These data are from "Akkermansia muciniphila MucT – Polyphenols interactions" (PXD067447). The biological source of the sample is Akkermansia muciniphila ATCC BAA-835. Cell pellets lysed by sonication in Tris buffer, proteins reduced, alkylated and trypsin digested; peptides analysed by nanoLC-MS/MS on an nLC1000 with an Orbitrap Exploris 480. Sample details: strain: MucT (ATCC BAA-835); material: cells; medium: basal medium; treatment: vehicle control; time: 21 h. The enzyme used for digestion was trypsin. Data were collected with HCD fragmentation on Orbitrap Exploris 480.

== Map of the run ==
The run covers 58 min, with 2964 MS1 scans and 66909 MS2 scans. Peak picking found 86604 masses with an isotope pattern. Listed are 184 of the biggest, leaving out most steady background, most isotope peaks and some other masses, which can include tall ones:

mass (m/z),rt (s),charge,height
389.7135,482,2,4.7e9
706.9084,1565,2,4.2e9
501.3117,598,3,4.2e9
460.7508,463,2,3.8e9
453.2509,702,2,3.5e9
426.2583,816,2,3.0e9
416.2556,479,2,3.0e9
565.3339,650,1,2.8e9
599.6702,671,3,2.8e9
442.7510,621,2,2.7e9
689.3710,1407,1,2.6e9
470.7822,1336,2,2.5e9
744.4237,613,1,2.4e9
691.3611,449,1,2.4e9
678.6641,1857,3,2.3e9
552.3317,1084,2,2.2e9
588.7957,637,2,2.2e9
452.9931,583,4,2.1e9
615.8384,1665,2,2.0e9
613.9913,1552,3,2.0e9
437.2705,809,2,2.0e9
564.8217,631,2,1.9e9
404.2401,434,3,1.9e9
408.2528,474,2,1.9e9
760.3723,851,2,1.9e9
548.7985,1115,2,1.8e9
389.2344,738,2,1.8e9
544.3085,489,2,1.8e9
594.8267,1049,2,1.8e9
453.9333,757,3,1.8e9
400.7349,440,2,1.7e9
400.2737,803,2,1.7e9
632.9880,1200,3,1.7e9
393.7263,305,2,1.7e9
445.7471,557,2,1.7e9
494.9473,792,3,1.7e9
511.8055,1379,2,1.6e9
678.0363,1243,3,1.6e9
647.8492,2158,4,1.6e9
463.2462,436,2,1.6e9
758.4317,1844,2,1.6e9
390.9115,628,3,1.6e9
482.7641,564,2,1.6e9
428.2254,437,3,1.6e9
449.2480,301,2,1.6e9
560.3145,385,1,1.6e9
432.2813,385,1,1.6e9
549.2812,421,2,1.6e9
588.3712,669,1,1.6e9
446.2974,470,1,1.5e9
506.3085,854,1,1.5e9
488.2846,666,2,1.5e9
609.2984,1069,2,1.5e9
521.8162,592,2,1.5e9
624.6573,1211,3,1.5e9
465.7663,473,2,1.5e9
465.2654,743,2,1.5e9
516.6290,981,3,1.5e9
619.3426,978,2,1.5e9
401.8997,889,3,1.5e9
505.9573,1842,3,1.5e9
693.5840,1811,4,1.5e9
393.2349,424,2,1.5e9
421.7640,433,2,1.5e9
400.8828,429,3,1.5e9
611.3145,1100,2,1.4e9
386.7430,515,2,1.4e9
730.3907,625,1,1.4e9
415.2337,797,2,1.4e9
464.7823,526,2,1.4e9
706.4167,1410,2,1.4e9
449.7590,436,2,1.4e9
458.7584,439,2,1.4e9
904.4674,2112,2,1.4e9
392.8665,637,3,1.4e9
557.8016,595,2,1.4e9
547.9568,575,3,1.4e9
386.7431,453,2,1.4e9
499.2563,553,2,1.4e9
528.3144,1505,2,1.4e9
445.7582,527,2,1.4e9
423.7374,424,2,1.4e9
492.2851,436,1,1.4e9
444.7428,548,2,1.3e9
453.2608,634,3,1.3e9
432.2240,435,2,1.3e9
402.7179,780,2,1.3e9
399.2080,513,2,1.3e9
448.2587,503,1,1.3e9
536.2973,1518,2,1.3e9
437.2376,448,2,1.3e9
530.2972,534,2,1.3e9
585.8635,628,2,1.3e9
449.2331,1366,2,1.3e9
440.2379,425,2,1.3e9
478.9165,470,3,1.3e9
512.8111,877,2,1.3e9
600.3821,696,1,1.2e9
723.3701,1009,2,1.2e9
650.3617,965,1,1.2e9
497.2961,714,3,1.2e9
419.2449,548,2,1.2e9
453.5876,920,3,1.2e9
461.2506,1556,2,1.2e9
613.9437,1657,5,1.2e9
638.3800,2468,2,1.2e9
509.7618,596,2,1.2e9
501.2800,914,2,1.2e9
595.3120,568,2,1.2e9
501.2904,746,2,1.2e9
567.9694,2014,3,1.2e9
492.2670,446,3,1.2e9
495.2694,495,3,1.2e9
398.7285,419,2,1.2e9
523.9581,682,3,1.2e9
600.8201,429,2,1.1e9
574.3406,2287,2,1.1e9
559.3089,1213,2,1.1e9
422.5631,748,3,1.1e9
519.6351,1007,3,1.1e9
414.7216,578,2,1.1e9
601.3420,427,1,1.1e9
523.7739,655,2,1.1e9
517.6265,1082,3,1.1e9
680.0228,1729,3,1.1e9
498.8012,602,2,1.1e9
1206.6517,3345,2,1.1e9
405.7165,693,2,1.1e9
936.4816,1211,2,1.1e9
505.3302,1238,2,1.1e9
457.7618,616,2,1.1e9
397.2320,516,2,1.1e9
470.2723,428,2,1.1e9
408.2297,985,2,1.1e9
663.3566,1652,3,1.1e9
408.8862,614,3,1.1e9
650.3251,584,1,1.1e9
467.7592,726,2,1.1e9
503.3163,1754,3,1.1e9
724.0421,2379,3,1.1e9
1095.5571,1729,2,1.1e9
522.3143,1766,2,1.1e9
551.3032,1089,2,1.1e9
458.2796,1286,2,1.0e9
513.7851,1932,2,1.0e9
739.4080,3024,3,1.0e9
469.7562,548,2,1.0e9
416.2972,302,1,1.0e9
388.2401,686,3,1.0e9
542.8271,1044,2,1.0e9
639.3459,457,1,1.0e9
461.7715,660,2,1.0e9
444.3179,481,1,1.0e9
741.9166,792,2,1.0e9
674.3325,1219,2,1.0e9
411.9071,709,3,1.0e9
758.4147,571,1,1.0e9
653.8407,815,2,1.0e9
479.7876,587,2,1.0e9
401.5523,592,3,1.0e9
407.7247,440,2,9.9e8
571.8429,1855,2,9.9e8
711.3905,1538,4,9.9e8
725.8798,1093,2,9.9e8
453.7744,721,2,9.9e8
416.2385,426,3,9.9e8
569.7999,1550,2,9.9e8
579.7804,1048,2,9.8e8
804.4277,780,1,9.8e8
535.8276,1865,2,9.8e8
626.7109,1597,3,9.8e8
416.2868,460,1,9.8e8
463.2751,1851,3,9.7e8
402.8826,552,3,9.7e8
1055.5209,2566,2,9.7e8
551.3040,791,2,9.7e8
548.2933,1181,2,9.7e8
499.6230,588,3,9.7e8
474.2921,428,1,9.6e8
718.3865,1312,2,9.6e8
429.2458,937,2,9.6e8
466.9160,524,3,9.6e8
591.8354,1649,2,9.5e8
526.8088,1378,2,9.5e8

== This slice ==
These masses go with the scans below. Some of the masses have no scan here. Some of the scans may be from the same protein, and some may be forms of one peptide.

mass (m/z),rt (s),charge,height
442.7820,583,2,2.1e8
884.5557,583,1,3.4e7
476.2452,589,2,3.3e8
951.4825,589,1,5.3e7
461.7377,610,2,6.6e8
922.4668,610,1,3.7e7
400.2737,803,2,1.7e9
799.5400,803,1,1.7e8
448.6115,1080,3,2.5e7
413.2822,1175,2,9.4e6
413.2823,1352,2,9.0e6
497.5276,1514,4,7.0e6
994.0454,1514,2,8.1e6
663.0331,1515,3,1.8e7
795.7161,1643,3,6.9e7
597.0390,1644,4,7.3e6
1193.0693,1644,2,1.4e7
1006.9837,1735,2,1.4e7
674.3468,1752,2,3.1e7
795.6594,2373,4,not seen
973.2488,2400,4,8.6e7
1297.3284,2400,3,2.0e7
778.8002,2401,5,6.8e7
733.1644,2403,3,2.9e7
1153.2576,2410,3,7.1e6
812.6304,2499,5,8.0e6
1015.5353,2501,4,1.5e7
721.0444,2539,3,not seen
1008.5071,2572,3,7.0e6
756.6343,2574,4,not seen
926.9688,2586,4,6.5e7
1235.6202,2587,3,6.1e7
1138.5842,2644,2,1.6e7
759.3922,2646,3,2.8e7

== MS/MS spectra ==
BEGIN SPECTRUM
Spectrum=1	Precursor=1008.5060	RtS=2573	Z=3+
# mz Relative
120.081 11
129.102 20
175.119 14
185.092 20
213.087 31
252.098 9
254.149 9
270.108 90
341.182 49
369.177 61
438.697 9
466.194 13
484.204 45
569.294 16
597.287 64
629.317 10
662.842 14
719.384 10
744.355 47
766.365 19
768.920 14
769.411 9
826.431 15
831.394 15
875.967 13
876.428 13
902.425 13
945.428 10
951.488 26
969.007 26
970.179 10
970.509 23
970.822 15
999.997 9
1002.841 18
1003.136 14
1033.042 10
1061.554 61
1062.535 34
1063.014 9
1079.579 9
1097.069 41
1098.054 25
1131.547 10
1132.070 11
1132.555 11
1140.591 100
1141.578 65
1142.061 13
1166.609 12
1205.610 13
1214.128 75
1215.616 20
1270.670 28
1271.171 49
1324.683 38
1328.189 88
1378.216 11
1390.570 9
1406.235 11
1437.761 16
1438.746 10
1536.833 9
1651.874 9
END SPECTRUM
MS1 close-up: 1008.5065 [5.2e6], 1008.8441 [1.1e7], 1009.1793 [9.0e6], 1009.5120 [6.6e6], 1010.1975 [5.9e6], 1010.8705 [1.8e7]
Annotation:
175.12  y1 +R
766.37  y7
951.49  y9 +GK
1079.58  y10 +K
1166.61  y11 +S
1324.68  y13 +GT
662.84  y13^2
1437.76  y14 +I
719.38  y14^2
1536.83  y15 +V
768.92  y15^2
1651.87  y16 +D
826.43  y16^2
875.97  y17^2 +V
969.01  y18^2 +W
1033.04  y19^2 +Q
1061.55  y20^2 +G
1097.07  y21^2 +A
1140.59  y22^2 +S
1214.13  y23^2 +F
1270.67  y24^2 +L
1328.19  y25^2 +D
1406.24  y27^2 +GV
213.09  b2 +DP
270.11  b3 +G
369.18  b4 +V
484.20  b5 +D
597.29  b6 +L
744.36  b7 +F
831.39  b8 +S
902.43  b9 +A
1132.07  y22-NH3^2
1205.61  y23-NH3^2
252.10  b3-H2O
466.19  b5-H2O
185.09  a2
341.18  a4
569.29  a6
1002.84  p-NH3^3
254.15  internal PGV
120.08  imm(F)
1271.17  y24^2 iso1
Possible identities:
#1 DPGVDLFSAGQWVDVIGTSKGKGFQGAMR, probability 99%
Protein: Large ribosomal subunit protein uL3 (rplC, B2UMU0)

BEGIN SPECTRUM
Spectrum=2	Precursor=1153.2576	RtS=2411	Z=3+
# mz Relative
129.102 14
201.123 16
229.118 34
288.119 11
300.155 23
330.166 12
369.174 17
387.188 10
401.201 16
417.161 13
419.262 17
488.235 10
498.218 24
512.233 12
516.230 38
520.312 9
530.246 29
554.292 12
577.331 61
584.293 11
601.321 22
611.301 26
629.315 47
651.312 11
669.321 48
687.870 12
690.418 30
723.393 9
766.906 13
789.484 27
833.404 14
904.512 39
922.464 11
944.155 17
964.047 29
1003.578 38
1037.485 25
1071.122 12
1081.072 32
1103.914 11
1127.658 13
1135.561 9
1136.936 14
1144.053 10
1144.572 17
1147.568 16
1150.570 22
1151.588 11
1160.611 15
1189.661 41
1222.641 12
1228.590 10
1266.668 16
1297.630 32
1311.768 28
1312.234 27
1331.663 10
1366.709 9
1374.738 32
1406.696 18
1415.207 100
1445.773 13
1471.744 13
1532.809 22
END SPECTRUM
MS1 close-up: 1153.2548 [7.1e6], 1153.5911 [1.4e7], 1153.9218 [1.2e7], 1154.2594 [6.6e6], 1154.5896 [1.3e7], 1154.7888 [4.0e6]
Annotation:
419.26  y4
520.31  y5 +T
577.33  y6 +G
690.42  y7 +I
789.48  y8 +V
904.51  y9 +D
1003.58  y10 +V
1189.66  y11 +W
1374.74  y13 +GQ
687.87  y13^2
1445.77  y14 +A
723.39  y14^2
1532.81  y15 +S
766.91  y15^2
1081.07  y21^2
1266.67  y25^2
1366.71  y27^2 +AE
229.12  b2 +VE
300.16  b3 +A
387.19  b4 +S
516.23  b5 +E
629.32  b6 +L
1297.63  b13
833.40  b17^2
129.10  y1-H2O
369.17  b4-H2O
498.22  b5-H2O
611.30  b6-H2O
201.12  a2
488.24  a5
601.32  a6
288.12  internal EAS
330.17  internal SEL
401.20  internal ASEL
417.16  internal EASE
554.29  internal PAEGAK
Possible identities:
#1 VEASELPAEGAKDPGVDLFSAGQWVDVIGTSKGK, probability 99%
Protein: Large ribosomal subunit protein uL3 (rplC, B2UMU0)

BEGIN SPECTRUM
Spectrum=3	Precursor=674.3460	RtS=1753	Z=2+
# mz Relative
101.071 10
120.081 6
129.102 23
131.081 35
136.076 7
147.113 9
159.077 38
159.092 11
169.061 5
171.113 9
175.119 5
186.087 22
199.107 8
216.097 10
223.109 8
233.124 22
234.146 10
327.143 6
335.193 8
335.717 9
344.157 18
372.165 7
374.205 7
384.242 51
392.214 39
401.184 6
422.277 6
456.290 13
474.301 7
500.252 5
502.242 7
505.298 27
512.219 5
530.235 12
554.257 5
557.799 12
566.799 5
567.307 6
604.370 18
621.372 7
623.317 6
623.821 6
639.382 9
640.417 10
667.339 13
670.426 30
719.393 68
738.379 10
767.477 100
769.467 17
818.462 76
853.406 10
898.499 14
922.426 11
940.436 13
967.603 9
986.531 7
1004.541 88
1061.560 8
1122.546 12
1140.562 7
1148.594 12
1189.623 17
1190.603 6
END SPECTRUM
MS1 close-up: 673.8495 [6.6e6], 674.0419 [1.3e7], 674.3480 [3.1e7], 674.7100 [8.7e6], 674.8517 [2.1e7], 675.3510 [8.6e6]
Annotation:
147.11  y1 +K
234.15  y2 +S
335.19  y3 +T
392.21  y4 +G
505.30  y5 +I
604.37  y6 +V
719.39  y7 +D
818.46  y8 +V
1004.54  y9 +W
566.80  y10^2 +Q
1189.62  y11 +G
159.08  b2 +SA
216.10  b3 +G
344.16  b4 +Q
530.24  b5 +W
129.10  y1-H2O
374.21  y4-H2O
986.53  y9-H2O
557.80  y10-H2O^2
131.08  a2
502.24  a5
171.11  internal IG
186.09  internal GQ
372.17  internal GQW
401.18  internal WVD
500.25  internal WVDV
101.07  imm(Q)
159.09  imm(W)
Possible identities:
#1 SAGQWVDVIGTSK, probability 99%
Protein: Large ribosomal subunit protein uL3 (rplC, B2UMU0)

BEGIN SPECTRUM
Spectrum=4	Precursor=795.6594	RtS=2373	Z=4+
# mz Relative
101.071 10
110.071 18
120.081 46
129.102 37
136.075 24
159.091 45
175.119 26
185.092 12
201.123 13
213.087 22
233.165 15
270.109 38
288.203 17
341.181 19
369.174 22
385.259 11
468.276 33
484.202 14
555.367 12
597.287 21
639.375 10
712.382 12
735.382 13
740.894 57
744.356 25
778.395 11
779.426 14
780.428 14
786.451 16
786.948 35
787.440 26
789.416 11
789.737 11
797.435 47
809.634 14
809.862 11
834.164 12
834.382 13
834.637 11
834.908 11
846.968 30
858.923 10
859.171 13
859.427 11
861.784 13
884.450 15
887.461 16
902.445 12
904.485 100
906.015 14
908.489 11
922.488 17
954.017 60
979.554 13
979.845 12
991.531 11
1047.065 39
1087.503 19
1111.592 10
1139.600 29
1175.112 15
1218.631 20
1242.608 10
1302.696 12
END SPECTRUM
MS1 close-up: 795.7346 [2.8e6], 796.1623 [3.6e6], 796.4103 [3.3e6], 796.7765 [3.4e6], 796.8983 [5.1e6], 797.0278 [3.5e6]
Relative to scan 1, the neutral mass is about 156.11 Da heavier. Recurring here: that scan's b2, b3, b4, b5, b6, b7 and y1. Shifted by that mass, divided by the ion's charge: that scan's y13^2 to 740.89 (y14^2 here), y14^2 to 797.44 (y15^2 here), y15^2 to 846.97 (y16^2 here), y16^2 to 904.49 (y17^2 here), y17^2 to 954.02 (y18^2 here).
Annotation:
175.12  y1 +R
712.38  y13^2
740.89  y14^2 +G
797.44  y15^2 +I
846.97  y16^2 +V
904.49  y17^2 +D
954.02  y18^2 +V
1047.07  y19^2 +W
1139.60  y21^2 +GQ
1175.11  y22^2 +A
1218.63  y23^2 +S
861.78  y24^3 +F
213.09  b2 +DP
270.11  b3 +G
369.17  b4 +V
484.20  b5 +D
597.29  b6 +L
744.36  b7 +F
1087.50  b11
185.09  a2
341.18  a4
101.07  imm(Q)
120.08  imm(F)
159.09  imm(W)
Possible identities:
#1 DPGVDLFSAGQWVDVIGTSKGKGFQGAMRR, probability 98%
Protein: Large ribosomal subunit protein uL3 (rplC, B2UMU0)

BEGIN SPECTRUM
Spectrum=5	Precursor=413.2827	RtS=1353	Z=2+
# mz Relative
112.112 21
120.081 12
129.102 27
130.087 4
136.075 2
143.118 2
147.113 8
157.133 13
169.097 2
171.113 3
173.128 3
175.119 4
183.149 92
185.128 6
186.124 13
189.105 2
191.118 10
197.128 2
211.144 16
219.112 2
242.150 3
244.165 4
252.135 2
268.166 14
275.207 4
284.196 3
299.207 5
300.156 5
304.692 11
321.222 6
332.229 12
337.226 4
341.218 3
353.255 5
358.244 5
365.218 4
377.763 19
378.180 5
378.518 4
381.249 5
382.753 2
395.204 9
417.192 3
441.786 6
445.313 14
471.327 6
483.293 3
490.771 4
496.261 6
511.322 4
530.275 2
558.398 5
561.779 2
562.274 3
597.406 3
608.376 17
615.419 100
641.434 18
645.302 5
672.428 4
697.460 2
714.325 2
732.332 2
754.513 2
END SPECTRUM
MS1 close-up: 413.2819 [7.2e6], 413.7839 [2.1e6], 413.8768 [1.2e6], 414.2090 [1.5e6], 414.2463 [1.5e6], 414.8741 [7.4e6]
Annotation: none
Possible identities: unassigned

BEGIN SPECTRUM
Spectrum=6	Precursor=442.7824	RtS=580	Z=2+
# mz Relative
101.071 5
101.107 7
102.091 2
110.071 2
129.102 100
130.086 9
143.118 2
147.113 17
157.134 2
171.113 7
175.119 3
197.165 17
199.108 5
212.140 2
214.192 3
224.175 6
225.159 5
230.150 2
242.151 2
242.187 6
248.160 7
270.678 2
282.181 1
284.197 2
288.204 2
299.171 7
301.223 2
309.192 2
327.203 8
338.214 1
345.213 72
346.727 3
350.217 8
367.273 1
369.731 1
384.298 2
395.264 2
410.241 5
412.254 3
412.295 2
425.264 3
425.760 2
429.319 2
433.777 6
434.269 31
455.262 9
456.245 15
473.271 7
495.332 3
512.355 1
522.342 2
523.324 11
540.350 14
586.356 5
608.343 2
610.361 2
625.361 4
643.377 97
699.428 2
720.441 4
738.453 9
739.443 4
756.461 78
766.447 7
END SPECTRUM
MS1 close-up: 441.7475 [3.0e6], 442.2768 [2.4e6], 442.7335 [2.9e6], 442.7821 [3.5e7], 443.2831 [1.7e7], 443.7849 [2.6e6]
Annotation:
147.11  y1 +K
248.16  y2 +T
345.21  y3 +P
473.27  y4 +Q
586.36  y5 +I
643.38  y6 +G
756.46  y7 +L
242.19  b2 +KL
412.30  b4 +GI
540.35  b5 +Q
270.68  b5^2
738.45  b7 +PT
369.73  b7^2
129.10  y1-H2O
130.09  y1-NH3
230.15  y2-H2O
327.20  y3-H2O
455.26  y4-H2O
456.25  y4-NH3
625.36  y6-H2O
224.18  b2-H2O
225.16  b2-NH3
282.18  b3-NH3
395.26  b4-NH3
522.34  b5-H2O
523.32  b5-NH3
720.44  b7-H2O
101.11  a1
214.19  a2
384.30  a4
512.36  a5
433.78  p-H2O^2
434.27  p-NH3^2
143.12  internal LG-CO
171.11  internal LG
199.11  internal PT
242.15  internal IQ
284.20  internal LGI
299.17  internal GIQ
412.25  internal LGIQ
101.07  imm(Q)
Possible identities:
#1 KLGIQPTK, probability 99%
Protein: Large ribosomal subunit protein uL3 (rplC, B2UMU0)

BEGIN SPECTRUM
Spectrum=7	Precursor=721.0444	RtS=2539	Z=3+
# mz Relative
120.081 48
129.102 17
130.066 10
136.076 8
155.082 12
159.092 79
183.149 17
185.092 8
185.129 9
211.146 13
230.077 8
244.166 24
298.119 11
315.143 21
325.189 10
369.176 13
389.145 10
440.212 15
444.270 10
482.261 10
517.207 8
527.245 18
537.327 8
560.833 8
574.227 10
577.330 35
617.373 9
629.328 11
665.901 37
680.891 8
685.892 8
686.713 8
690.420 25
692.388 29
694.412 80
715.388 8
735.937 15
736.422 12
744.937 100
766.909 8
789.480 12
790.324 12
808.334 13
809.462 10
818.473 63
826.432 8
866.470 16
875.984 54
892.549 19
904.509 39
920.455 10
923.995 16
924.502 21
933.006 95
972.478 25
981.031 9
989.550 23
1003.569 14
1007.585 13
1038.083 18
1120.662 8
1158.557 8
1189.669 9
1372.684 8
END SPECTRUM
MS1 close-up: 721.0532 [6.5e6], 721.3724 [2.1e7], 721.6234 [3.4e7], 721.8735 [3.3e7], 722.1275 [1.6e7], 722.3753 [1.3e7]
Compared with scan 2, the neutral mass is about 1296.64 Da lighter. The peaks in common include scan 2's y6, y7, y8, y9, y10, y11 and y15^2.
Annotation:
577.33  y6
690.42  y7 +I
789.48  y8 +V
904.51  y9 +D
1003.57  y10 +V
1189.67  y11 +W
766.91  y15^2
155.08  b2 +PG
369.18  b4 +VD
482.26  b5 +L
629.33  b6 +F
972.48  b10
1158.56  b11 +W
129.10  y1-H2O
120.08  imm(F)
159.09  imm(W)
Possible identities:
#1 PGVDLFSAGQWVDVIGTSKGK, probability 99%
Protein: Large ribosomal subunit protein uL3 (rplC, B2UMU0)

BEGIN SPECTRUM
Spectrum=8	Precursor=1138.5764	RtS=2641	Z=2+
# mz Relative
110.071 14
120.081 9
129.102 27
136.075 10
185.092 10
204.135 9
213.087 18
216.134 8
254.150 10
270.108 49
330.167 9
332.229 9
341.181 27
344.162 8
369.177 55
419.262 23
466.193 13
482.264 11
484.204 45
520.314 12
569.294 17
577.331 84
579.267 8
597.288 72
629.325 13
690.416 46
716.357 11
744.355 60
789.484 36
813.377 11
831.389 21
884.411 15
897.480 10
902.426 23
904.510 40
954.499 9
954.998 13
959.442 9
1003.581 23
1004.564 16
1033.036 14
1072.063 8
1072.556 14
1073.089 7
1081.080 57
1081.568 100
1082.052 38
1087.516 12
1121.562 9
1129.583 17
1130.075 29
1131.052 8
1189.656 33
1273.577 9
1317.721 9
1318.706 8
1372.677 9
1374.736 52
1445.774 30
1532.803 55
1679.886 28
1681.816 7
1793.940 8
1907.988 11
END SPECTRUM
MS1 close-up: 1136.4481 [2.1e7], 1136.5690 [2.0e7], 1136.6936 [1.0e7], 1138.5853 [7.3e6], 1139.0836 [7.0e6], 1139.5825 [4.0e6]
Against scan 7, the neutral mass is about 115.03 Da heavier. The peaks in common include scan 7's y6, y7, y8, y9, y10 and y11. Shifted by that mass: scan 7's b2 to 270.11 (b3 here), b4 to 484.20 (b5 here), b5 to 597.29 (b6 here), b6 to 744.36 (b7 here), b10 to 1087.52 (b11 here).
Annotation:
204.14  y2 +GK
332.23  y3 +K
419.26  y4 +S
520.31  y5 +T
577.33  y6 +G
690.42  y7 +I
789.48  y8 +V
904.51  y9 +D
1003.58  y10 +V
1189.66  y11 +W
1317.72  y12 +Q
1374.74  y13 +G
1445.77  y14 +A
1532.80  y15 +S
1679.89  y16 +F
1907.99  y18 +DL
954.50  y18^2
213.09  b2 +DP
270.11  b3 +G
369.18  b4 +V
484.20  b5 +D
597.29  b6 +L
744.36  b7 +F
831.39  b8 +S
902.43  b9 +A
959.44  b10 +G
1087.52  b11 +Q
1273.58  b12 +W
129.10  y1-H2O
1072.06  y21-H2O^2
1072.56  y21-NH3^2
466.19  b5-H2O
813.38  b8-H2O
884.41  b9-H2O
1681.82  b16-H2O
185.09  a2
341.18  a4
569.29  a6
716.36  a7
1129.58  p-H2O^2
1130.08  p-NH3^2
216.13  internal SK
254.15  internal PGV
482.26  internal PGVDL
629.33  internal PGVDLF
120.08  imm(F)
955.00  y18^2 iso1
Possible identities:
#1 DPGVDLFSAGQWVDVIGTSKGK, probability 90%
Protein: Large ribosomal subunit protein uL3 (rplC, B2UMU0)

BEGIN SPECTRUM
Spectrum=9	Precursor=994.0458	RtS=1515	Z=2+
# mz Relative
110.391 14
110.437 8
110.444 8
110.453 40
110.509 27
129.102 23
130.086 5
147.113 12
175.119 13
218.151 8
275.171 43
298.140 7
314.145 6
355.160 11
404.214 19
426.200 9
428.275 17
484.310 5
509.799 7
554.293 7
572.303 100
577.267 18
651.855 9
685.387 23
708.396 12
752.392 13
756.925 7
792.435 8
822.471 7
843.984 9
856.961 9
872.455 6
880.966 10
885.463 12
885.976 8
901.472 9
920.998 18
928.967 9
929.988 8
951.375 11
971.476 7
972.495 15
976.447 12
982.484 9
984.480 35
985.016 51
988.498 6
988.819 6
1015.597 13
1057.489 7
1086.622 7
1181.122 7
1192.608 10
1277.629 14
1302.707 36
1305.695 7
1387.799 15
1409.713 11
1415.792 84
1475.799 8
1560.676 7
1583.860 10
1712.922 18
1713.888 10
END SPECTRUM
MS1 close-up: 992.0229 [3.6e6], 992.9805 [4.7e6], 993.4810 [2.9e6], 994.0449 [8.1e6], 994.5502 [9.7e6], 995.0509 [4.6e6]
Annotation:
147.11  y1 +K
218.15  y2 +A
275.17  y3 +G
404.21  y4 +E
572.30  y6 +PA
685.39  y7 +L
901.47  y9 +SE
972.50  y10 +A
752.39  y14^2
880.97  y16^2 +KE
484.31  b4
1015.60  b8
1086.62  b9 +A
1302.71  b11 +SE
651.86  b11^2
1415.79  b12 +L
708.40  b12^2
756.93  b13^2 +P
1583.86  b14 +A
792.44  b14^2
1712.92  b15 +E
856.96  b15^2
885.46  b16^2 +G
921.00  b17^2 +A
129.10  y1-H2O
130.09  y1-NH3
554.29  y6-H2O
872.46  y16-NH3^2
1387.80  a12
298.14  internal PAE
355.16  internal PAEG
426.20  internal PAEGA
Possible identities:
#1 LLKEFRVEASELPAEGAK, probability 99%
Protein: Large ribosomal subunit protein uL3 (rplC, B2UMU0)

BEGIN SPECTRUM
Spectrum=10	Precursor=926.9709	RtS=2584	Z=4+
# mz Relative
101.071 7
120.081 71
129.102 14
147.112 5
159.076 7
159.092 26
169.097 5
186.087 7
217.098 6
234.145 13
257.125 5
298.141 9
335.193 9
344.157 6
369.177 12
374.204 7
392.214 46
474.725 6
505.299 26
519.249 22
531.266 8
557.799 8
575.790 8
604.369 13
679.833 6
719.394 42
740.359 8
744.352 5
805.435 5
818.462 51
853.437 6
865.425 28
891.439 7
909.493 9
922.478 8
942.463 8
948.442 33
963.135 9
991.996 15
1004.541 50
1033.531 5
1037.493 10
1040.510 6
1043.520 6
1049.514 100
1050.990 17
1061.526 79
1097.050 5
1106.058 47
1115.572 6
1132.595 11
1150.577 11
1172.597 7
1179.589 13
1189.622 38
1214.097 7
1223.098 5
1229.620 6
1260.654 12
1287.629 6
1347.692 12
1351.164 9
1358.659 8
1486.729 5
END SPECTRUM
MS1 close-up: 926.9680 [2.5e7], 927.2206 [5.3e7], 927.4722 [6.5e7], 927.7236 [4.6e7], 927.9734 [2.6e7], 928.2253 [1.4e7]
Compared with scan 3, the neutral mass is about 2357.18 Da heavier. The peaks in common include that scan's y3, y4, y5, y6, y7, y8, y9 and y11.
Annotation:
147.11  y1 +K
234.15  y2 +S
335.19  y3 +T
392.21  y4 +G
505.30  y5 +I
604.37  y6 +V
719.39  y7 +D
818.46  y8 +V
1004.54  y9 +W
1132.60  y10 +Q
1189.62  y11 +G
1260.65  y12 +A
1347.69  y13 +S
948.44  b8
474.73  b8^2
1061.53  b9 +L
531.27  b9^2
1229.62  b11 +PA
1358.66  b12 +E
679.83  b12^2
1486.73  b14 +GA
865.43  b16^2 +KD
942.46  b18^2 +PG
992.00  b19^2 +V
1049.51  b20^2 +D
1106.06  b21^2 +L
1179.59  b22^2 +F
1223.10  b23^2 +S
1351.16  b26^2 +AGQ
963.14  b27^3 +W
129.10  y1-H2O
374.20  y4-H2O
1115.57  y10-NH3
557.80  y10-H2O^2
1172.60  y11-NH3
1043.52  b9-H2O
1040.51  b20-H2O^2
1097.05  b21-H2O^2
1214.10  b23-H2O^2
1033.53  a9
159.08  internal AS
169.10  internal PA
186.09  internal GQ
257.13  internal AGQ
298.14  internal PAE
344.16  internal SAGQ
369.18  internal DPGV
101.07  imm(Q)
120.08  imm(F)
Possible identities:
#1 EFRVEASELPAEGAKDPGVDLFSAGQWVDVIGTSK, probability 99%
Protein: Large ribosomal subunit protein uL3 (rplC, B2UMU0)

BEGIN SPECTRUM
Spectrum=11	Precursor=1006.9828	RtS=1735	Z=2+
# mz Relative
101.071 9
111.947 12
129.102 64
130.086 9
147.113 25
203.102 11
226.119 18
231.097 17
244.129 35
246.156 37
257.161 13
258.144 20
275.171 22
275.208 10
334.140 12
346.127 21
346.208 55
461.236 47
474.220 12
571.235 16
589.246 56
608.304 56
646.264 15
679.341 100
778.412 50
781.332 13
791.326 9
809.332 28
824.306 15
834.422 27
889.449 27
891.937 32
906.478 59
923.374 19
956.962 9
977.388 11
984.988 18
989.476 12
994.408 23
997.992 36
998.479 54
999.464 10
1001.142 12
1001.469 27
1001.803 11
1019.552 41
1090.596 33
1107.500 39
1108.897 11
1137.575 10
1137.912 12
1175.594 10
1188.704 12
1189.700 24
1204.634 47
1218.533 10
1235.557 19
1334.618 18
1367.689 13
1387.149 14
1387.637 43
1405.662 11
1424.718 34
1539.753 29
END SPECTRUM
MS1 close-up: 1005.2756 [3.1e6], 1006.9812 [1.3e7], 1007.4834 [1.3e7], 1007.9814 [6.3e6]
Annotation:
147.11  y1 +K
275.17  y2 +Q
346.21  y3 +A
461.24  y4 +D
608.30  y5 +F
679.34  y6 +A
778.41  y7 +V
906.48  y8 +Q
1019.55  y9 +I
1090.60  y10 +A
1204.63  y11 +N
1367.69  y12 +Y
1424.72  y13 +G
1539.75  y14 +D
834.42  y15^2 +K
891.94  y16^2 +D
231.10  b2 +TE
346.13  b3 +D
474.22  b4 +K
589.25  b5 +D
646.26  b6 +G
809.33  b7 +Y
923.37  b8 +N
994.41  b9 +A
1107.50  b10 +I
1235.56  b11 +Q
1334.62  b12 +V
1405.66  b13 +A
129.10  y1-H2O
130.09  y1-NH3
257.16  y2-H2O
258.14  y2-NH3
889.45  y8-NH3
571.24  b5-H2O
791.33  b7-H2O
977.39  b9-NH3
1218.53  b11-NH3
1387.64  b13-H2O
203.10  a2
781.33  a7
244.13  internal DK
334.14  internal AFD
101.07  imm(Q)
Possible identities:
#1 TEDKDGYNAIQVAFDAQK, probability 99%
Protein: Large ribosomal subunit protein uL3 (rplC, B2UMU0)

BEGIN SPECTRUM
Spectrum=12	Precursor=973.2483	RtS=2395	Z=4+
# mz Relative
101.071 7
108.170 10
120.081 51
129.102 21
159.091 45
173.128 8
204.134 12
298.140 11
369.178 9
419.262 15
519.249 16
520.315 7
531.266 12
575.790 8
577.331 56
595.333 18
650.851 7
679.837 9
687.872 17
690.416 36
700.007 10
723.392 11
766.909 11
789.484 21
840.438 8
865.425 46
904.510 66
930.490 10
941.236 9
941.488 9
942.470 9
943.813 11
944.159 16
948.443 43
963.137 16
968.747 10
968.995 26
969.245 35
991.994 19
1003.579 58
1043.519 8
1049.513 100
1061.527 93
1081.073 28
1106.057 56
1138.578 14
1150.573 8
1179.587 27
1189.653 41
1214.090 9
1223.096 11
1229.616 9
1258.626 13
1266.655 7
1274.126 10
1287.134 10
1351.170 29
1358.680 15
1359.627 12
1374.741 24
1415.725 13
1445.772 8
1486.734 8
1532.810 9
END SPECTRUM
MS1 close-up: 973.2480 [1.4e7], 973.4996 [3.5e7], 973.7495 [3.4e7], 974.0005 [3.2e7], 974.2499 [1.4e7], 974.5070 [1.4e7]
Relative to scan 10, the neutral mass is about 185.11 Da heavier. Recurring here: that scan's b18^2, b19^2, b20^2, b21^2, b22^2, b23^2, b26^2 and b27^3. Shifted by that mass: that scan's y2 to 419.26 (y4 here), y3 to 520.32 (y5 here), y4 to 577.33 (y6 here), y5 to 690.42 (y7 here), y6 to 789.48 (y8 here).
Annotation:
204.13  y2 +GK
419.26  y4 +SK
520.32  y5 +T
577.33  y6 +G
690.42  y7 +I
789.48  y8 +V
904.51  y9 +D
1003.58  y10 +V
1189.65  y11 +W
595.33  y11^2
1374.74  y13 +GQ
687.87  y13^2
1445.77  y14 +A
723.39  y14^2
1532.81  y15 +S
766.91  y15^2
840.44  y16^2 +F
1081.07  y21^2
1138.58  y22^2 +D
1266.66  y25^2 +GAK
943.81  y28^3 +PAE
948.44  b8
1061.53  b9 +L
531.27  b9^2
1229.62  b11 +PA
679.84  b12^2 +E
1486.73  b14 +GA
865.43  b16^2 +KD
942.47  b18^2 +PG
991.99  b19^2 +V
1049.51  b20^2 +D
700.01  b20^3
1106.06  b21^2 +L
1179.59  b22^2 +F
1223.10  b23^2 +S
1258.63  b24^2 +A
1287.13  b25^2 +G
1351.17  b26^2 +Q
963.14  b27^3 +W
129.10  y1-H2O
650.85  y12-NH3^2
1043.52  b9-H2O
1214.09  b23-H2O^2
968.75  p-H2O^4
969.00  p-NH3^4
298.14  internal PAE
369.18  internal DPGV
101.07  imm(Q)
120.08  imm(F)
159.09  imm(W)
969.25  p-NH3^4 iso1
Possible identities:
#1 EFRVEASELPAEGAKDPGVDLFSAGQWVDVIGTSKGK, probability 99%
Protein: Large ribosomal subunit protein uL3 (rplC, B2UMU0)

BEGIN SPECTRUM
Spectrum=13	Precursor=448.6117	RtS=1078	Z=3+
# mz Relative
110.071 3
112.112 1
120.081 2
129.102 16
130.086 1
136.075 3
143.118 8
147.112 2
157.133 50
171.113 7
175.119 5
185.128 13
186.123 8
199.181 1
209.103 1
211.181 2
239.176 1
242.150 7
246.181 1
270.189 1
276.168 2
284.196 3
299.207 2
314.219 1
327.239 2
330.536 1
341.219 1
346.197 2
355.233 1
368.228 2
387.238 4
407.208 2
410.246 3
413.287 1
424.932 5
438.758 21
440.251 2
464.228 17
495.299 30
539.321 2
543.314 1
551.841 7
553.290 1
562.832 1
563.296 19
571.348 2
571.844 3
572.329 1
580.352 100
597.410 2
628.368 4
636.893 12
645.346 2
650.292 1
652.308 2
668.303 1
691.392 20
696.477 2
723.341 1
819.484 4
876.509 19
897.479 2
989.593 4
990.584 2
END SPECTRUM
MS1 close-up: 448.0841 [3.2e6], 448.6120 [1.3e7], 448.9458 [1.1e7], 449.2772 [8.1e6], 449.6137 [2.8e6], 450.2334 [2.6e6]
Annotation:
175.12  y1 +R
276.17  y2 +T
407.21  y3 +M
464.23  y4 +G
563.30  y5 +V
691.39  y6 +K
346.20  y6^2
819.48  y7 +K
410.25  y7^2
876.51  y8 +G
438.76  y8^2
989.59  y9 +I
495.30  y9^2
551.84  y10^2 +L
368.23  y10^3
580.35  y11^2 +G
387.24  y11^3
636.89  y12^2 +L
424.93  y12^3
185.13  b2 +AL
242.15  b3 +G
355.23  b4 +L
571.35  y11-H2O^2
571.84  y11-NH3^2
157.13  a2
327.24  a4
143.12  internal LG-CO
171.11  internal LG
186.12  internal GK
284.20  internal LGL
299.21  internal IGK
314.22  internal GKK
341.22  internal GLIG
413.29  internal GKKV
Possible identities:
#1 ALGLIGKKVGMTR, probability 99%
Protein: Large ribosomal subunit protein uL3 (rplC, B2UMU0)

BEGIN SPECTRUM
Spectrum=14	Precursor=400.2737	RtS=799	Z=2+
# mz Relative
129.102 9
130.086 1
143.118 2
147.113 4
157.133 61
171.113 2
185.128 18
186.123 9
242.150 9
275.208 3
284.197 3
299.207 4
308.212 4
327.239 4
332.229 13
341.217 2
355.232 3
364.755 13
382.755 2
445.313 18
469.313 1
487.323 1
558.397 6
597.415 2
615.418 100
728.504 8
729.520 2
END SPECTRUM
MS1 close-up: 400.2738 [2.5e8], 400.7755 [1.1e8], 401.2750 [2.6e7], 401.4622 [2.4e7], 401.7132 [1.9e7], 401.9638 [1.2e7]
Relative to scan 13, this peptide measures about 544.28 Da lighter. Recurring here: scan 13's b2, b3 and b4. Shifted by that mass, divided by the ion's charge: that scan's y6 to 147.11 (y1 here), y7 to 275.21 (y2 here), y8 to 332.23 (y3 here), y9 to 445.31 (y4 here), y11^2 to 308.21 (y6^2 here).
Annotation:
147.11  y1 +K
275.21  y2 +K
332.23  y3 +G
445.31  y4 +I
558.40  y5 +L
615.42  y6 +G
308.21  y6^2
728.50  y7 +L
364.76  y7^2
185.13  b2 +AL
242.15  b3 +G
355.23  b4 +L
129.10  y1-H2O
130.09  y1-NH3
157.13  a2
327.24  a4
143.12  internal LG-CO
171.11  internal LG
186.12  internal GK
284.20  internal LGL
299.21  internal IGK
341.22  internal GLIG
Possible identities:
#1 ALGLIGKK, probability 99%
Protein: Large ribosomal subunit protein uL3 (rplC, B2UMU0)

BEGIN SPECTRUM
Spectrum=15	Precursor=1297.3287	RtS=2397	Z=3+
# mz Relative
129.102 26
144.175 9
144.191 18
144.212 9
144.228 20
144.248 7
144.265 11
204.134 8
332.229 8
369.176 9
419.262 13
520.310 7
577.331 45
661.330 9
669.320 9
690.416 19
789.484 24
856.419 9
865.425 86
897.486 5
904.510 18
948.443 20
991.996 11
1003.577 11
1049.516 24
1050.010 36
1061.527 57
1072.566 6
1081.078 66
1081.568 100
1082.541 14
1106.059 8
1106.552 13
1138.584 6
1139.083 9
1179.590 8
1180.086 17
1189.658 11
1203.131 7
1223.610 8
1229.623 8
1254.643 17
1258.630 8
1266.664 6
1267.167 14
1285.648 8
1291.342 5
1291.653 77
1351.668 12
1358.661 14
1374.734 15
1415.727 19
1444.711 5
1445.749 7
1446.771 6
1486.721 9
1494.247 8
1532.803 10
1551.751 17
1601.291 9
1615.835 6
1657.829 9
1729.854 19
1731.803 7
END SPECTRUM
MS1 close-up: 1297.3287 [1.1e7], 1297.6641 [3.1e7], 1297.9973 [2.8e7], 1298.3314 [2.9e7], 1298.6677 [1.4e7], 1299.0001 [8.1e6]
Same neutral mass as scan 12, at another charge and at about the same time. The peaks in common include scan 12's y9, y10, y11, y13, y15, y21^2, y22^2 and y25^2.
Annotation:
204.13  y2 +GK
332.23  y3 +K
419.26  y4 +S
520.31  y5 +T
577.33  y6 +G
690.42  y7 +I
789.48  y8 +V
904.51  y9 +D
1003.58  y10 +V
1189.66  y11 +W
1374.73  y13 +GQ
1532.80  y15 +SA
1081.08  y21^2
1138.58  y22^2 +D
1266.66  y25^2 +GAK
661.33  b5
948.44  b8 +ASE
1061.53  b9 +L
1229.62  b11 +PA
1358.66  b12 +E
1486.72  b14 +GA
1729.85  b16 +KD
865.43  b16^2
992.00  b19^2 +PGV
1049.52  b20^2 +D
1106.06  b21^2 +L
1179.59  b22^2 +F
1258.63  b24^2 +SA
129.10  y1-H2O
1072.57  y21-NH3^2
856.42  b16-H2O^2
1291.65  p-NH3^3
369.18  internal DPGV
1050.01  b20^2 iso1
1106.55  b21^2 iso1
1139.08  y22^2 iso1
1180.09  b22^2 iso1
1267.17  y25^2 iso1
Possible identities:
#1 EFRVEASELPAEGAKDPGVDLFSAGQWVDVIGTSKGK, probability 99%
Protein: Large ribosomal subunit protein uL3 (rplC, B2UMU0)

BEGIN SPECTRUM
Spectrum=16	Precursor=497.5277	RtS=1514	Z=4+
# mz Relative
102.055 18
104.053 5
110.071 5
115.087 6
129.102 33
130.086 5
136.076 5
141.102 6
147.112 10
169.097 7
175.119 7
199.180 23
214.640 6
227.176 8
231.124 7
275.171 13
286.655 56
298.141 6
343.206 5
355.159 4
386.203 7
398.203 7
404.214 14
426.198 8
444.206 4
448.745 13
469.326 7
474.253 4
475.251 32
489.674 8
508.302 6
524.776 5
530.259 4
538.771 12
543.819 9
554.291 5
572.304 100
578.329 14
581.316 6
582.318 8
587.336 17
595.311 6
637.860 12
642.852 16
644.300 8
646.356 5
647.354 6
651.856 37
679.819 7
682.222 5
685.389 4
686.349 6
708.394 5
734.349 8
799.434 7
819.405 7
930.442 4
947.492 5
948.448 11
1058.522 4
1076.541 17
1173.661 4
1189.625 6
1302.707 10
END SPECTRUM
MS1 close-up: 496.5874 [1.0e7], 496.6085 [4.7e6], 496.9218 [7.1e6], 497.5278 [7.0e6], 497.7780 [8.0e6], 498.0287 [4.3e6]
The same neutral mass as scan 9, at another charge and at about the same time. Recurring here: scan 9's b11, b11^2, b12^2, y1, y3, y4, y6 and y7.
Annotation:
147.11  y1 +K
275.17  y3 +GA
404.21  y4 +E
475.25  y5 +A
572.30  y6 +P
286.66  y6^2
685.39  y7 +L
227.18  b2 +LL
508.30  b8^2
543.82  b9^2 +A
1173.66  b10 +S
587.34  b10^2
1302.71  b11 +E
651.86  b11^2
708.39  b12^2 +L
129.10  y1-H2O
130.09  y1-NH3
386.20  y4-H2O
554.29  y6-H2O
578.33  b10-H2O^2
642.85  b11-H2O^2
199.18  a2
141.10  internal PA-CO
169.10  internal PA
298.14  internal PAE
355.16  internal PAEG
426.20  internal PAEGA
102.06  imm(E)
Possible identities:
#1 LLKEFRVEASELPAEGAK, probability 99%
Protein: Large ribosomal subunit protein uL3 (rplC, B2UMU0)

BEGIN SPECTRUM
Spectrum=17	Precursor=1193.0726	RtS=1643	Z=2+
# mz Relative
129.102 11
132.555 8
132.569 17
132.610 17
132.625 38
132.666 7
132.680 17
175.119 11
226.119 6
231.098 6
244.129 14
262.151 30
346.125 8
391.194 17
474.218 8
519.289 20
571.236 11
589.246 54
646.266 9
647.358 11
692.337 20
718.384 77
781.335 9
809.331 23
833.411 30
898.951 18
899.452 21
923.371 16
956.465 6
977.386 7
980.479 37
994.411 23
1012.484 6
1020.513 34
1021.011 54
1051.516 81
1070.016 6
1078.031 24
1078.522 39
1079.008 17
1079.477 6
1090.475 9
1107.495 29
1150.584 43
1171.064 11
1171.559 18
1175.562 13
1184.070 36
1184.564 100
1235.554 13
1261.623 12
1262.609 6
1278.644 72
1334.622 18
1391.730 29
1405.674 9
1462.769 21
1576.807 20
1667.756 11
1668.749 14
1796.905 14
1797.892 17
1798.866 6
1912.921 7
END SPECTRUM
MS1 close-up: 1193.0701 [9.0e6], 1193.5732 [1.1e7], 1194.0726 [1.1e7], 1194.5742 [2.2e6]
Compared with scan 11, this peptide measures about 372.18 Da heavier. The peaks in common include scan 11's b5, b6, b7, b8, b9, b10, b11 and b12. Shifted by that mass: that scan's y1 to 519.29 (y4 here), y3 to 718.38 (y6 here), y4 to 833.41 (y7 here), y5 to 980.48 (y8 here), y6 to 1051.52 (y9 here).
Annotation:
175.12  y1 +R
262.15  y2 +S
391.19  y3 +E
519.29  y4 +K
718.38  y6 +AQ
833.41  y7 +D
980.48  y8 +F
1051.52  y9 +A
1150.58  y10 +V
1278.64  y11 +Q
1391.73  y12 +I
1462.77  y13 +A
1576.81  y14 +N
1796.91  y16 +GY
898.95  y16^2
956.47  y17^2 +D
1020.51  y18^2 +K
1078.03  y19^2 +D
231.10  b2 +TE
346.13  b3 +D
474.22  b4 +K
589.25  b5 +D
646.27  b6 +G
809.33  b7 +Y
923.37  b8 +N
994.41  b9 +A
1107.50  b10 +I
1235.55  b11 +Q
1334.62  b12 +V
1667.76  b15 +AFD
1261.62  y11-NH3
571.24  b5-H2O
977.39  b9-NH3
1090.48  b10-NH3
781.34  a7
1184.07  p-H2O^2
1184.56  p-NH3^2
244.13  internal DK
899.45  y16^2 iso1
1021.01  y18^2 iso1
1668.75  b15 iso1
Possible identities:
#1 TEDKDGYNAIQVAFDAQKESR, probability 99%
Protein: Large ribosomal subunit protein uL3 (rplC, B2UMU0)

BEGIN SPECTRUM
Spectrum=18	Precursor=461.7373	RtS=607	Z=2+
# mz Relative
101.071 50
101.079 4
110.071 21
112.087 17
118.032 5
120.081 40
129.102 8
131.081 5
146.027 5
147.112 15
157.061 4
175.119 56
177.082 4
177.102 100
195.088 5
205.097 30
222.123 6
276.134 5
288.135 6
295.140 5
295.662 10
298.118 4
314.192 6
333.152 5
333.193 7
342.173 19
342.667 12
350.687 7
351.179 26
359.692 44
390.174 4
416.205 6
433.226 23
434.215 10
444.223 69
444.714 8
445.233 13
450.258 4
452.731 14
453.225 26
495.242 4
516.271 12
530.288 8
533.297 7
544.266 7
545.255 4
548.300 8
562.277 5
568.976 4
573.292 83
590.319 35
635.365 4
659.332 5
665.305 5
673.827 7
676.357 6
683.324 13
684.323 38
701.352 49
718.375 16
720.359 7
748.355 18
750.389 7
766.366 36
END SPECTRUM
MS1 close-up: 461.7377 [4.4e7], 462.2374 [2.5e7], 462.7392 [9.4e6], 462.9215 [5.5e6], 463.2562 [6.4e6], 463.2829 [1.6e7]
Annotation:
175.12  y1 +R
533.30  y4 +AMR
590.32  y5 +G
295.66  y5^2
718.38  y6 +Q
359.69  y6^2
433.23  y7^2 +F
205.10  b2 +GF
333.15  b3 +Q
390.17  b4 +G
748.36  b7 +AMR
314.19  y2-NH3
445.23  y3-NH3
516.27  y4-NH3
573.29  y5-NH3
701.35  y6-NH3
351.18  y6-NH3^2
177.10  a2
720.36  a7
452.73  p-H2O^2
453.23  p-NH3^2
276.13  internal FQ
416.21  internal GAMR
101.07  imm(Q)
112.09  imm(R-NH3)
120.08  imm(F)
Possible identities:
#1 GFQGAMRR, probability 99%
Protein: Large ribosomal subunit protein uL3 (rplC, B2UMU0)

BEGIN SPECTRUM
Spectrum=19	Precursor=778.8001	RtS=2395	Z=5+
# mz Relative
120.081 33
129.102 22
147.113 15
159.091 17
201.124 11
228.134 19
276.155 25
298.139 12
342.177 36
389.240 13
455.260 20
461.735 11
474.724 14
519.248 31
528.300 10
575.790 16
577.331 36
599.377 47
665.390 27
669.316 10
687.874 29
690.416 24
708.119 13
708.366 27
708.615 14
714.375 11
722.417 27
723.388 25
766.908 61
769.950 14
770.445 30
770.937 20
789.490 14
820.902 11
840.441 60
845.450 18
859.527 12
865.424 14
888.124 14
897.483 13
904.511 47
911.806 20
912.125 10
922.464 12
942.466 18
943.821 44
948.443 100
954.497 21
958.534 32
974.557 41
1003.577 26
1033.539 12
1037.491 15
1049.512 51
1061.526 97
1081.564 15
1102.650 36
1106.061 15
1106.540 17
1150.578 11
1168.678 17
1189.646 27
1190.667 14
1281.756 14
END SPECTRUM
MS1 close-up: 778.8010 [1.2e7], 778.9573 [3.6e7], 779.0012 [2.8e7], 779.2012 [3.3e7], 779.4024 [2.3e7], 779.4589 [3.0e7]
Same neutral mass as scan 12, at another charge and at about the same time. Shared peaks include scan 12's y8, y9, y10, y13^2, y14^2, y15^2, y16^2 and y28^3.
Annotation:
147.11  y1 +K
577.33  y6
690.42  y7 +I
789.49  y8 +V
904.51  y9 +D
1003.58  y10 +V
687.87  y13^2 +GQW
723.39  y14^2 +A
766.91  y15^2 +S
840.44  y16^2 +F
954.50  y18^2 +DL
943.82  y28^3
948.44  b8
474.72  b8^2
1061.53  b9 +L
865.42  b16^2
942.47  b18^2 +PG
1049.51  b20^2 +VD
1106.06  b21^2 +L
129.10  y1-H2O
1033.54  a9
298.14  internal PAE
120.08  imm(F)
159.09  imm(W)
Possible identities:
#1 EFRVEASELPAEGAKDPGVDLFSAGQWVDVIGTSKGK, probability 90%
Protein: Large ribosomal subunit protein uL3 (rplC, B2UMU0)
Looks chimeric with: INNLKDFLPLLEK, 2+, precursor 778.96. Ions: b2 228.13, y2 276.16, b3 342.18, y3 389.24, b4 455.26, y5 599.38, b7 845.45, y7 859.53, b8 958.53, y8 974.56, y9 1102.65, b10 1168.68, b11 1281.76

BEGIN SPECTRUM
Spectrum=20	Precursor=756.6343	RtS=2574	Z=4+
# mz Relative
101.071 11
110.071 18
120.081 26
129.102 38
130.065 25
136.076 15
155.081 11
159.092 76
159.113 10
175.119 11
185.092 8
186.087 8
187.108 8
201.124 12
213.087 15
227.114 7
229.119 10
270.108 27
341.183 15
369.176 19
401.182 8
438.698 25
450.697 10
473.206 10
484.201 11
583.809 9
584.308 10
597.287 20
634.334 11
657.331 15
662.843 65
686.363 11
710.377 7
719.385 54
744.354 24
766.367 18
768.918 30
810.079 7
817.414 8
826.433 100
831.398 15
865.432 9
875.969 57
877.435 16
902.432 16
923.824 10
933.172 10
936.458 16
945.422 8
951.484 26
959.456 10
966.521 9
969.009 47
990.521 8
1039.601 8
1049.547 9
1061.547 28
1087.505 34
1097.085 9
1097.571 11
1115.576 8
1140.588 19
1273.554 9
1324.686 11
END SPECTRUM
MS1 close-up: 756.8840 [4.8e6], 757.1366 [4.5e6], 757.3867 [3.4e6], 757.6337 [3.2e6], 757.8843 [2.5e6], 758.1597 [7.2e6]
The same neutral mass as scan 1, in a different charge state and at about the same time. Shared peaks include scan 1's y13^2, y14^2, y15^2, y16^2, y17^2, y18^2, y20^2 and y22^2.
Annotation:
175.12  y1 +R
766.37  y7
951.48  y9 +GK
583.81  y11^2 +SK
634.33  y12^2 +T
1324.69  y13 +G
662.84  y13^2
719.39  y14^2 +I
768.92  y15^2 +V
826.43  y16^2 +D
875.97  y17^2 +V
584.31  y17^3
969.01  y18^2 +W
1061.55  y20^2 +GQ
1140.59  y22^2 +SA
213.09  b2 +DP
270.11  b3 +G
369.18  b4 +V
484.20  b5 +D
597.29  b6 +L
744.35  b7 +F
831.40  b8 +S
902.43  b9 +A
959.46  b10 +G
1087.51  b11 +Q
877.44  y8-NH3
710.38  y14-H2O^2
185.09  a2
341.18  a4
155.08  internal PG
186.09  internal GQ
201.12  internal DL-CO
229.12  internal DL
401.18  internal WVD
101.07  imm(Q)
120.08  imm(F)
159.09  imm(W)
Possible identities:
#1 DPGVDLFSAGQWVDVIGTSKGKGFQGAMR, probability 98%
Protein: Large ribosomal subunit protein uL3 (rplC, B2UMU0)

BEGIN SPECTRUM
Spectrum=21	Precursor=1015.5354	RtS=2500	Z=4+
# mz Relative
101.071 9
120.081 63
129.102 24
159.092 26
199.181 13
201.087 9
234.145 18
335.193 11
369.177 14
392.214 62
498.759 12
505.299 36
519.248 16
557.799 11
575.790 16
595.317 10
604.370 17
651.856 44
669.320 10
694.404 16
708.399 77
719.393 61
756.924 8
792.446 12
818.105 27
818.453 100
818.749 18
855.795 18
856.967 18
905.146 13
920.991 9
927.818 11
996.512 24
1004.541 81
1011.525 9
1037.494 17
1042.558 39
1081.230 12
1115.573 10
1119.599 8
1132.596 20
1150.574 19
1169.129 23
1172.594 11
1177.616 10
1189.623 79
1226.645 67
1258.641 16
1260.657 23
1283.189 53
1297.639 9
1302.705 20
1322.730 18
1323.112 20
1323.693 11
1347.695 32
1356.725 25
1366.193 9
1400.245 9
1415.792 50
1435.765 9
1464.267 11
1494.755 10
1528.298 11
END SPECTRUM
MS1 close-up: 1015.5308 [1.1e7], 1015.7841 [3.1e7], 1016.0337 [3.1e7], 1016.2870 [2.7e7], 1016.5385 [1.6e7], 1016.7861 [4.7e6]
Relative to scan 10, the neutral mass is about 354.26 Da heavier. Shared peaks include scan 10's y6, y7, y8, y9, y10, y11, y12 and y13. Shifted by that mass, divided by the ion's charge: that scan's b8 to 1302.71 (b11 here), b8^2 to 651.86 (b11^2 here), b9 to 1415.79 (b12 here), b9^2 to 708.40 (b12^2 here), b12^2 to 856.97 (b15^2 here).
Annotation:
234.15  y2 +SK
335.19  y3 +T
392.21  y4 +G
505.30  y5 +I
604.37  y6 +V
719.39  y7 +D
818.45  y8 +V
1004.54  y9 +W
1132.60  y10 +Q
1189.62  y11 +G
595.32  y11^2
1260.66  y12 +A
1347.70  y13 +S
1494.76  y14 +F
1302.71  b11
651.86  b11^2
1415.79  b12 +L
708.40  b12^2
756.92  b13^2 +P
792.45  b14^2 +A
856.97  b15^2 +E
920.99  b17^2 +GA
1042.56  b19^2 +KD
1119.60  b21^2 +PG
1169.13  b22^2 +V
1226.65  b23^2 +D
818.11  b23^3
1283.19  b24^2 +L
855.80  b24^3
1356.73  b25^2 +F
1400.25  b26^2 +S
1435.77  b27^2 +A
1464.27  b28^2 +G
1528.30  b29^2 +Q
1081.23  b30^3 +W
129.10  y1-H2O
159.09  y3-H2O^2
1115.57  y10-NH3
557.80  y10-H2O^2
1172.59  y11-NH3
199.18  a2
201.09  internal EA
369.18  internal DPGV
101.07  imm(Q)
120.08  imm(F)
Possible identities:
#1 LLKEFRVEASELPAEGAKDPGVDLFSAGQWVDVIGTSK, probability 99%
Protein: Large ribosomal subunit protein uL3 (rplC, B2UMU0)

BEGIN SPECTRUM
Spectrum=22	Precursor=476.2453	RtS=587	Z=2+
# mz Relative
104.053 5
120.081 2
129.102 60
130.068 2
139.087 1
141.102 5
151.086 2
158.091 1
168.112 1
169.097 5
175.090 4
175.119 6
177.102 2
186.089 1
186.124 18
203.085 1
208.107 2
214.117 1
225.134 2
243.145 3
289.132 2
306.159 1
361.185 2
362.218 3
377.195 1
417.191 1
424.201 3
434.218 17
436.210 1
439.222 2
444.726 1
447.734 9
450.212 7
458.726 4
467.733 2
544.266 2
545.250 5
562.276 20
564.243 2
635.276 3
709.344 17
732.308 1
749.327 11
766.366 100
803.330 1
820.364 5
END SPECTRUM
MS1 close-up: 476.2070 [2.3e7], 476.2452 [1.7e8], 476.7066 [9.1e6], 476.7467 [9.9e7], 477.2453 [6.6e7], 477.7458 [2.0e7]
Annotation:
175.12  y1 +R
306.16  y2 +M
377.20  y3 +A
434.22  y4 +G
562.28  y5 +Q
709.34  y6 +F
766.37  y7 +G
447.73  y8^2 +K
186.12  b2 +GK
243.15  b3 +G
158.09  y1-NH3
289.13  y2-NH3
417.19  y4-NH3
545.25  y5-NH3
439.22  y8-NH3^2
168.11  b2-H2O
169.10  b2-NH3
225.13  b3-H2O
467.73  p-NH3^2
175.09  internal AM-CO
186.09  internal QG
203.09  internal AM
104.05  imm(M)
120.08  imm(F)
Possible identities:
#1 GKGFQGAMR, probability 99%
Protein: Large ribosomal subunit protein uL3 (rplC, B2UMU0)

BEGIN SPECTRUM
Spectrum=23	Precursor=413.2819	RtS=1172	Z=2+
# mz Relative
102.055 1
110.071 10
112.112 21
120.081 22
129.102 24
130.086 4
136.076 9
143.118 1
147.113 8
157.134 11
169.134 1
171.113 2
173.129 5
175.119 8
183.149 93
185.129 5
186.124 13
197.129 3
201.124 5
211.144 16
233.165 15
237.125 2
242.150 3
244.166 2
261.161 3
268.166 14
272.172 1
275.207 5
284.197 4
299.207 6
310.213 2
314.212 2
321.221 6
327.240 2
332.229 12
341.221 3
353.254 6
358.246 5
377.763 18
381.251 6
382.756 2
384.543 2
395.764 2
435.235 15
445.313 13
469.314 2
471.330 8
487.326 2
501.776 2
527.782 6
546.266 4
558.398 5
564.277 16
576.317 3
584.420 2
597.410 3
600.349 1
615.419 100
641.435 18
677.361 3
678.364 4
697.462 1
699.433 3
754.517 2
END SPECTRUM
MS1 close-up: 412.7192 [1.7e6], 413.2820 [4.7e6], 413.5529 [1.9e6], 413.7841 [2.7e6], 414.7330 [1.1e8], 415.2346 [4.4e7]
Annotation: none
Possible identities: not identified

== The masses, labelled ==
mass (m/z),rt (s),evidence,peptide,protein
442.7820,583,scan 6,KLGIQPTK,rplC
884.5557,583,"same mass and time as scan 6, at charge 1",KLGIQPTK,rplC
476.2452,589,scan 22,GKGFQGAMR,rplC
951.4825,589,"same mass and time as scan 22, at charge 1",GKGFQGAMR,rplC
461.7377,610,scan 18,GFQGAMRR,rplC
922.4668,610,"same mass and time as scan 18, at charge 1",GFQGAMRR,rplC
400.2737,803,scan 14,ALGLIGKK,rplC
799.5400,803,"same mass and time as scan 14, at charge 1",ALGLIGKK,rplC
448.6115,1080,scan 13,ALGLIGKKVGMTR,rplC
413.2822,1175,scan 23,not assigned,-
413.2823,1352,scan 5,not assigned,-
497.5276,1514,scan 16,LLKEFRVEASELPAEGAK,rplC
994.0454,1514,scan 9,LLKEFRVEASELPAEGAK,rplC
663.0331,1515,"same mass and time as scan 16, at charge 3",LLKEFRVEASELPAEGAK,rplC
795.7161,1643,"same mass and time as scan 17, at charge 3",TEDKDGYNAIQVAFDAQKESR,rplC
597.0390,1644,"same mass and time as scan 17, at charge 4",TEDKDGYNAIQVAFDAQKESR,rplC
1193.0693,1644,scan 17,TEDKDGYNAIQVAFDAQKESR,rplC
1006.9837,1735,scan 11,TEDKDGYNAIQVAFDAQK,rplC
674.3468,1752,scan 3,SAGQWVDVIGTSK,rplC
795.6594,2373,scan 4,DPGVDLFSAGQWVDVIGTSKGKGFQGAMRR,rplC
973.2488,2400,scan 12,EFRVEASELPAEGAKDPGVDLFSAGQWVDVIGTSKGK,rplC
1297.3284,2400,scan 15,EFRVEASELPAEGAKDPGVDLFSAGQWVDVIGTSKGK,rplC
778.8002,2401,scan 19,EFRVEASELPAEGAKDPGVDLFSAGQWVDVIGTSKGK,rplC
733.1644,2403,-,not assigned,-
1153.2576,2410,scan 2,VEASELPAEGAKDPGVDLFSAGQWVDVIGTSKGK,rplC
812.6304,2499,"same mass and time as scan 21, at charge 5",LLKEFRVEASELPAEGAKDPGVDLFSAGQWVDVIGTSK,rplC
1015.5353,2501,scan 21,LLKEFRVEASELPAEGAKDPGVDLFSAGQWVDVIGTSK,rplC
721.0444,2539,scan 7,PGVDLFSAGQWVDVIGTSKGK,rplC
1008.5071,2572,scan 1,DPGVDLFSAGQWVDVIGTSKGKGFQGAMR,rplC
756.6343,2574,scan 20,DPGVDLFSAGQWVDVIGTSKGKGFQGAMR,rplC
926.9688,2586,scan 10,EFRVEASELPAEGAKDPGVDLFSAGQWVDVIGTSK,rplC
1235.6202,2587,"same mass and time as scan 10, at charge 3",EFRVEASELPAEGAKDPGVDLFSAGQWVDVIGTSK,rplC
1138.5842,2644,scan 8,DPGVDLFSAGQWVDVIGTSKGK,rplC
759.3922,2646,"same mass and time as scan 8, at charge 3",DPGVDLFSAGQWVDVIGTSKGK,rplC

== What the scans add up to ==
- Scans 1, 2, 3, 4, 6, 7, 8, 9, 10, 11, 12, 13, 14, 15, 16, 17, 18, 19, 20, 21 and 22: 17 peptides of Large ribosomal subunit protein uL3 (rplC, B2UMU0). These scans cover residues 2-14, 41-61 and 72-127 of its 211 residues.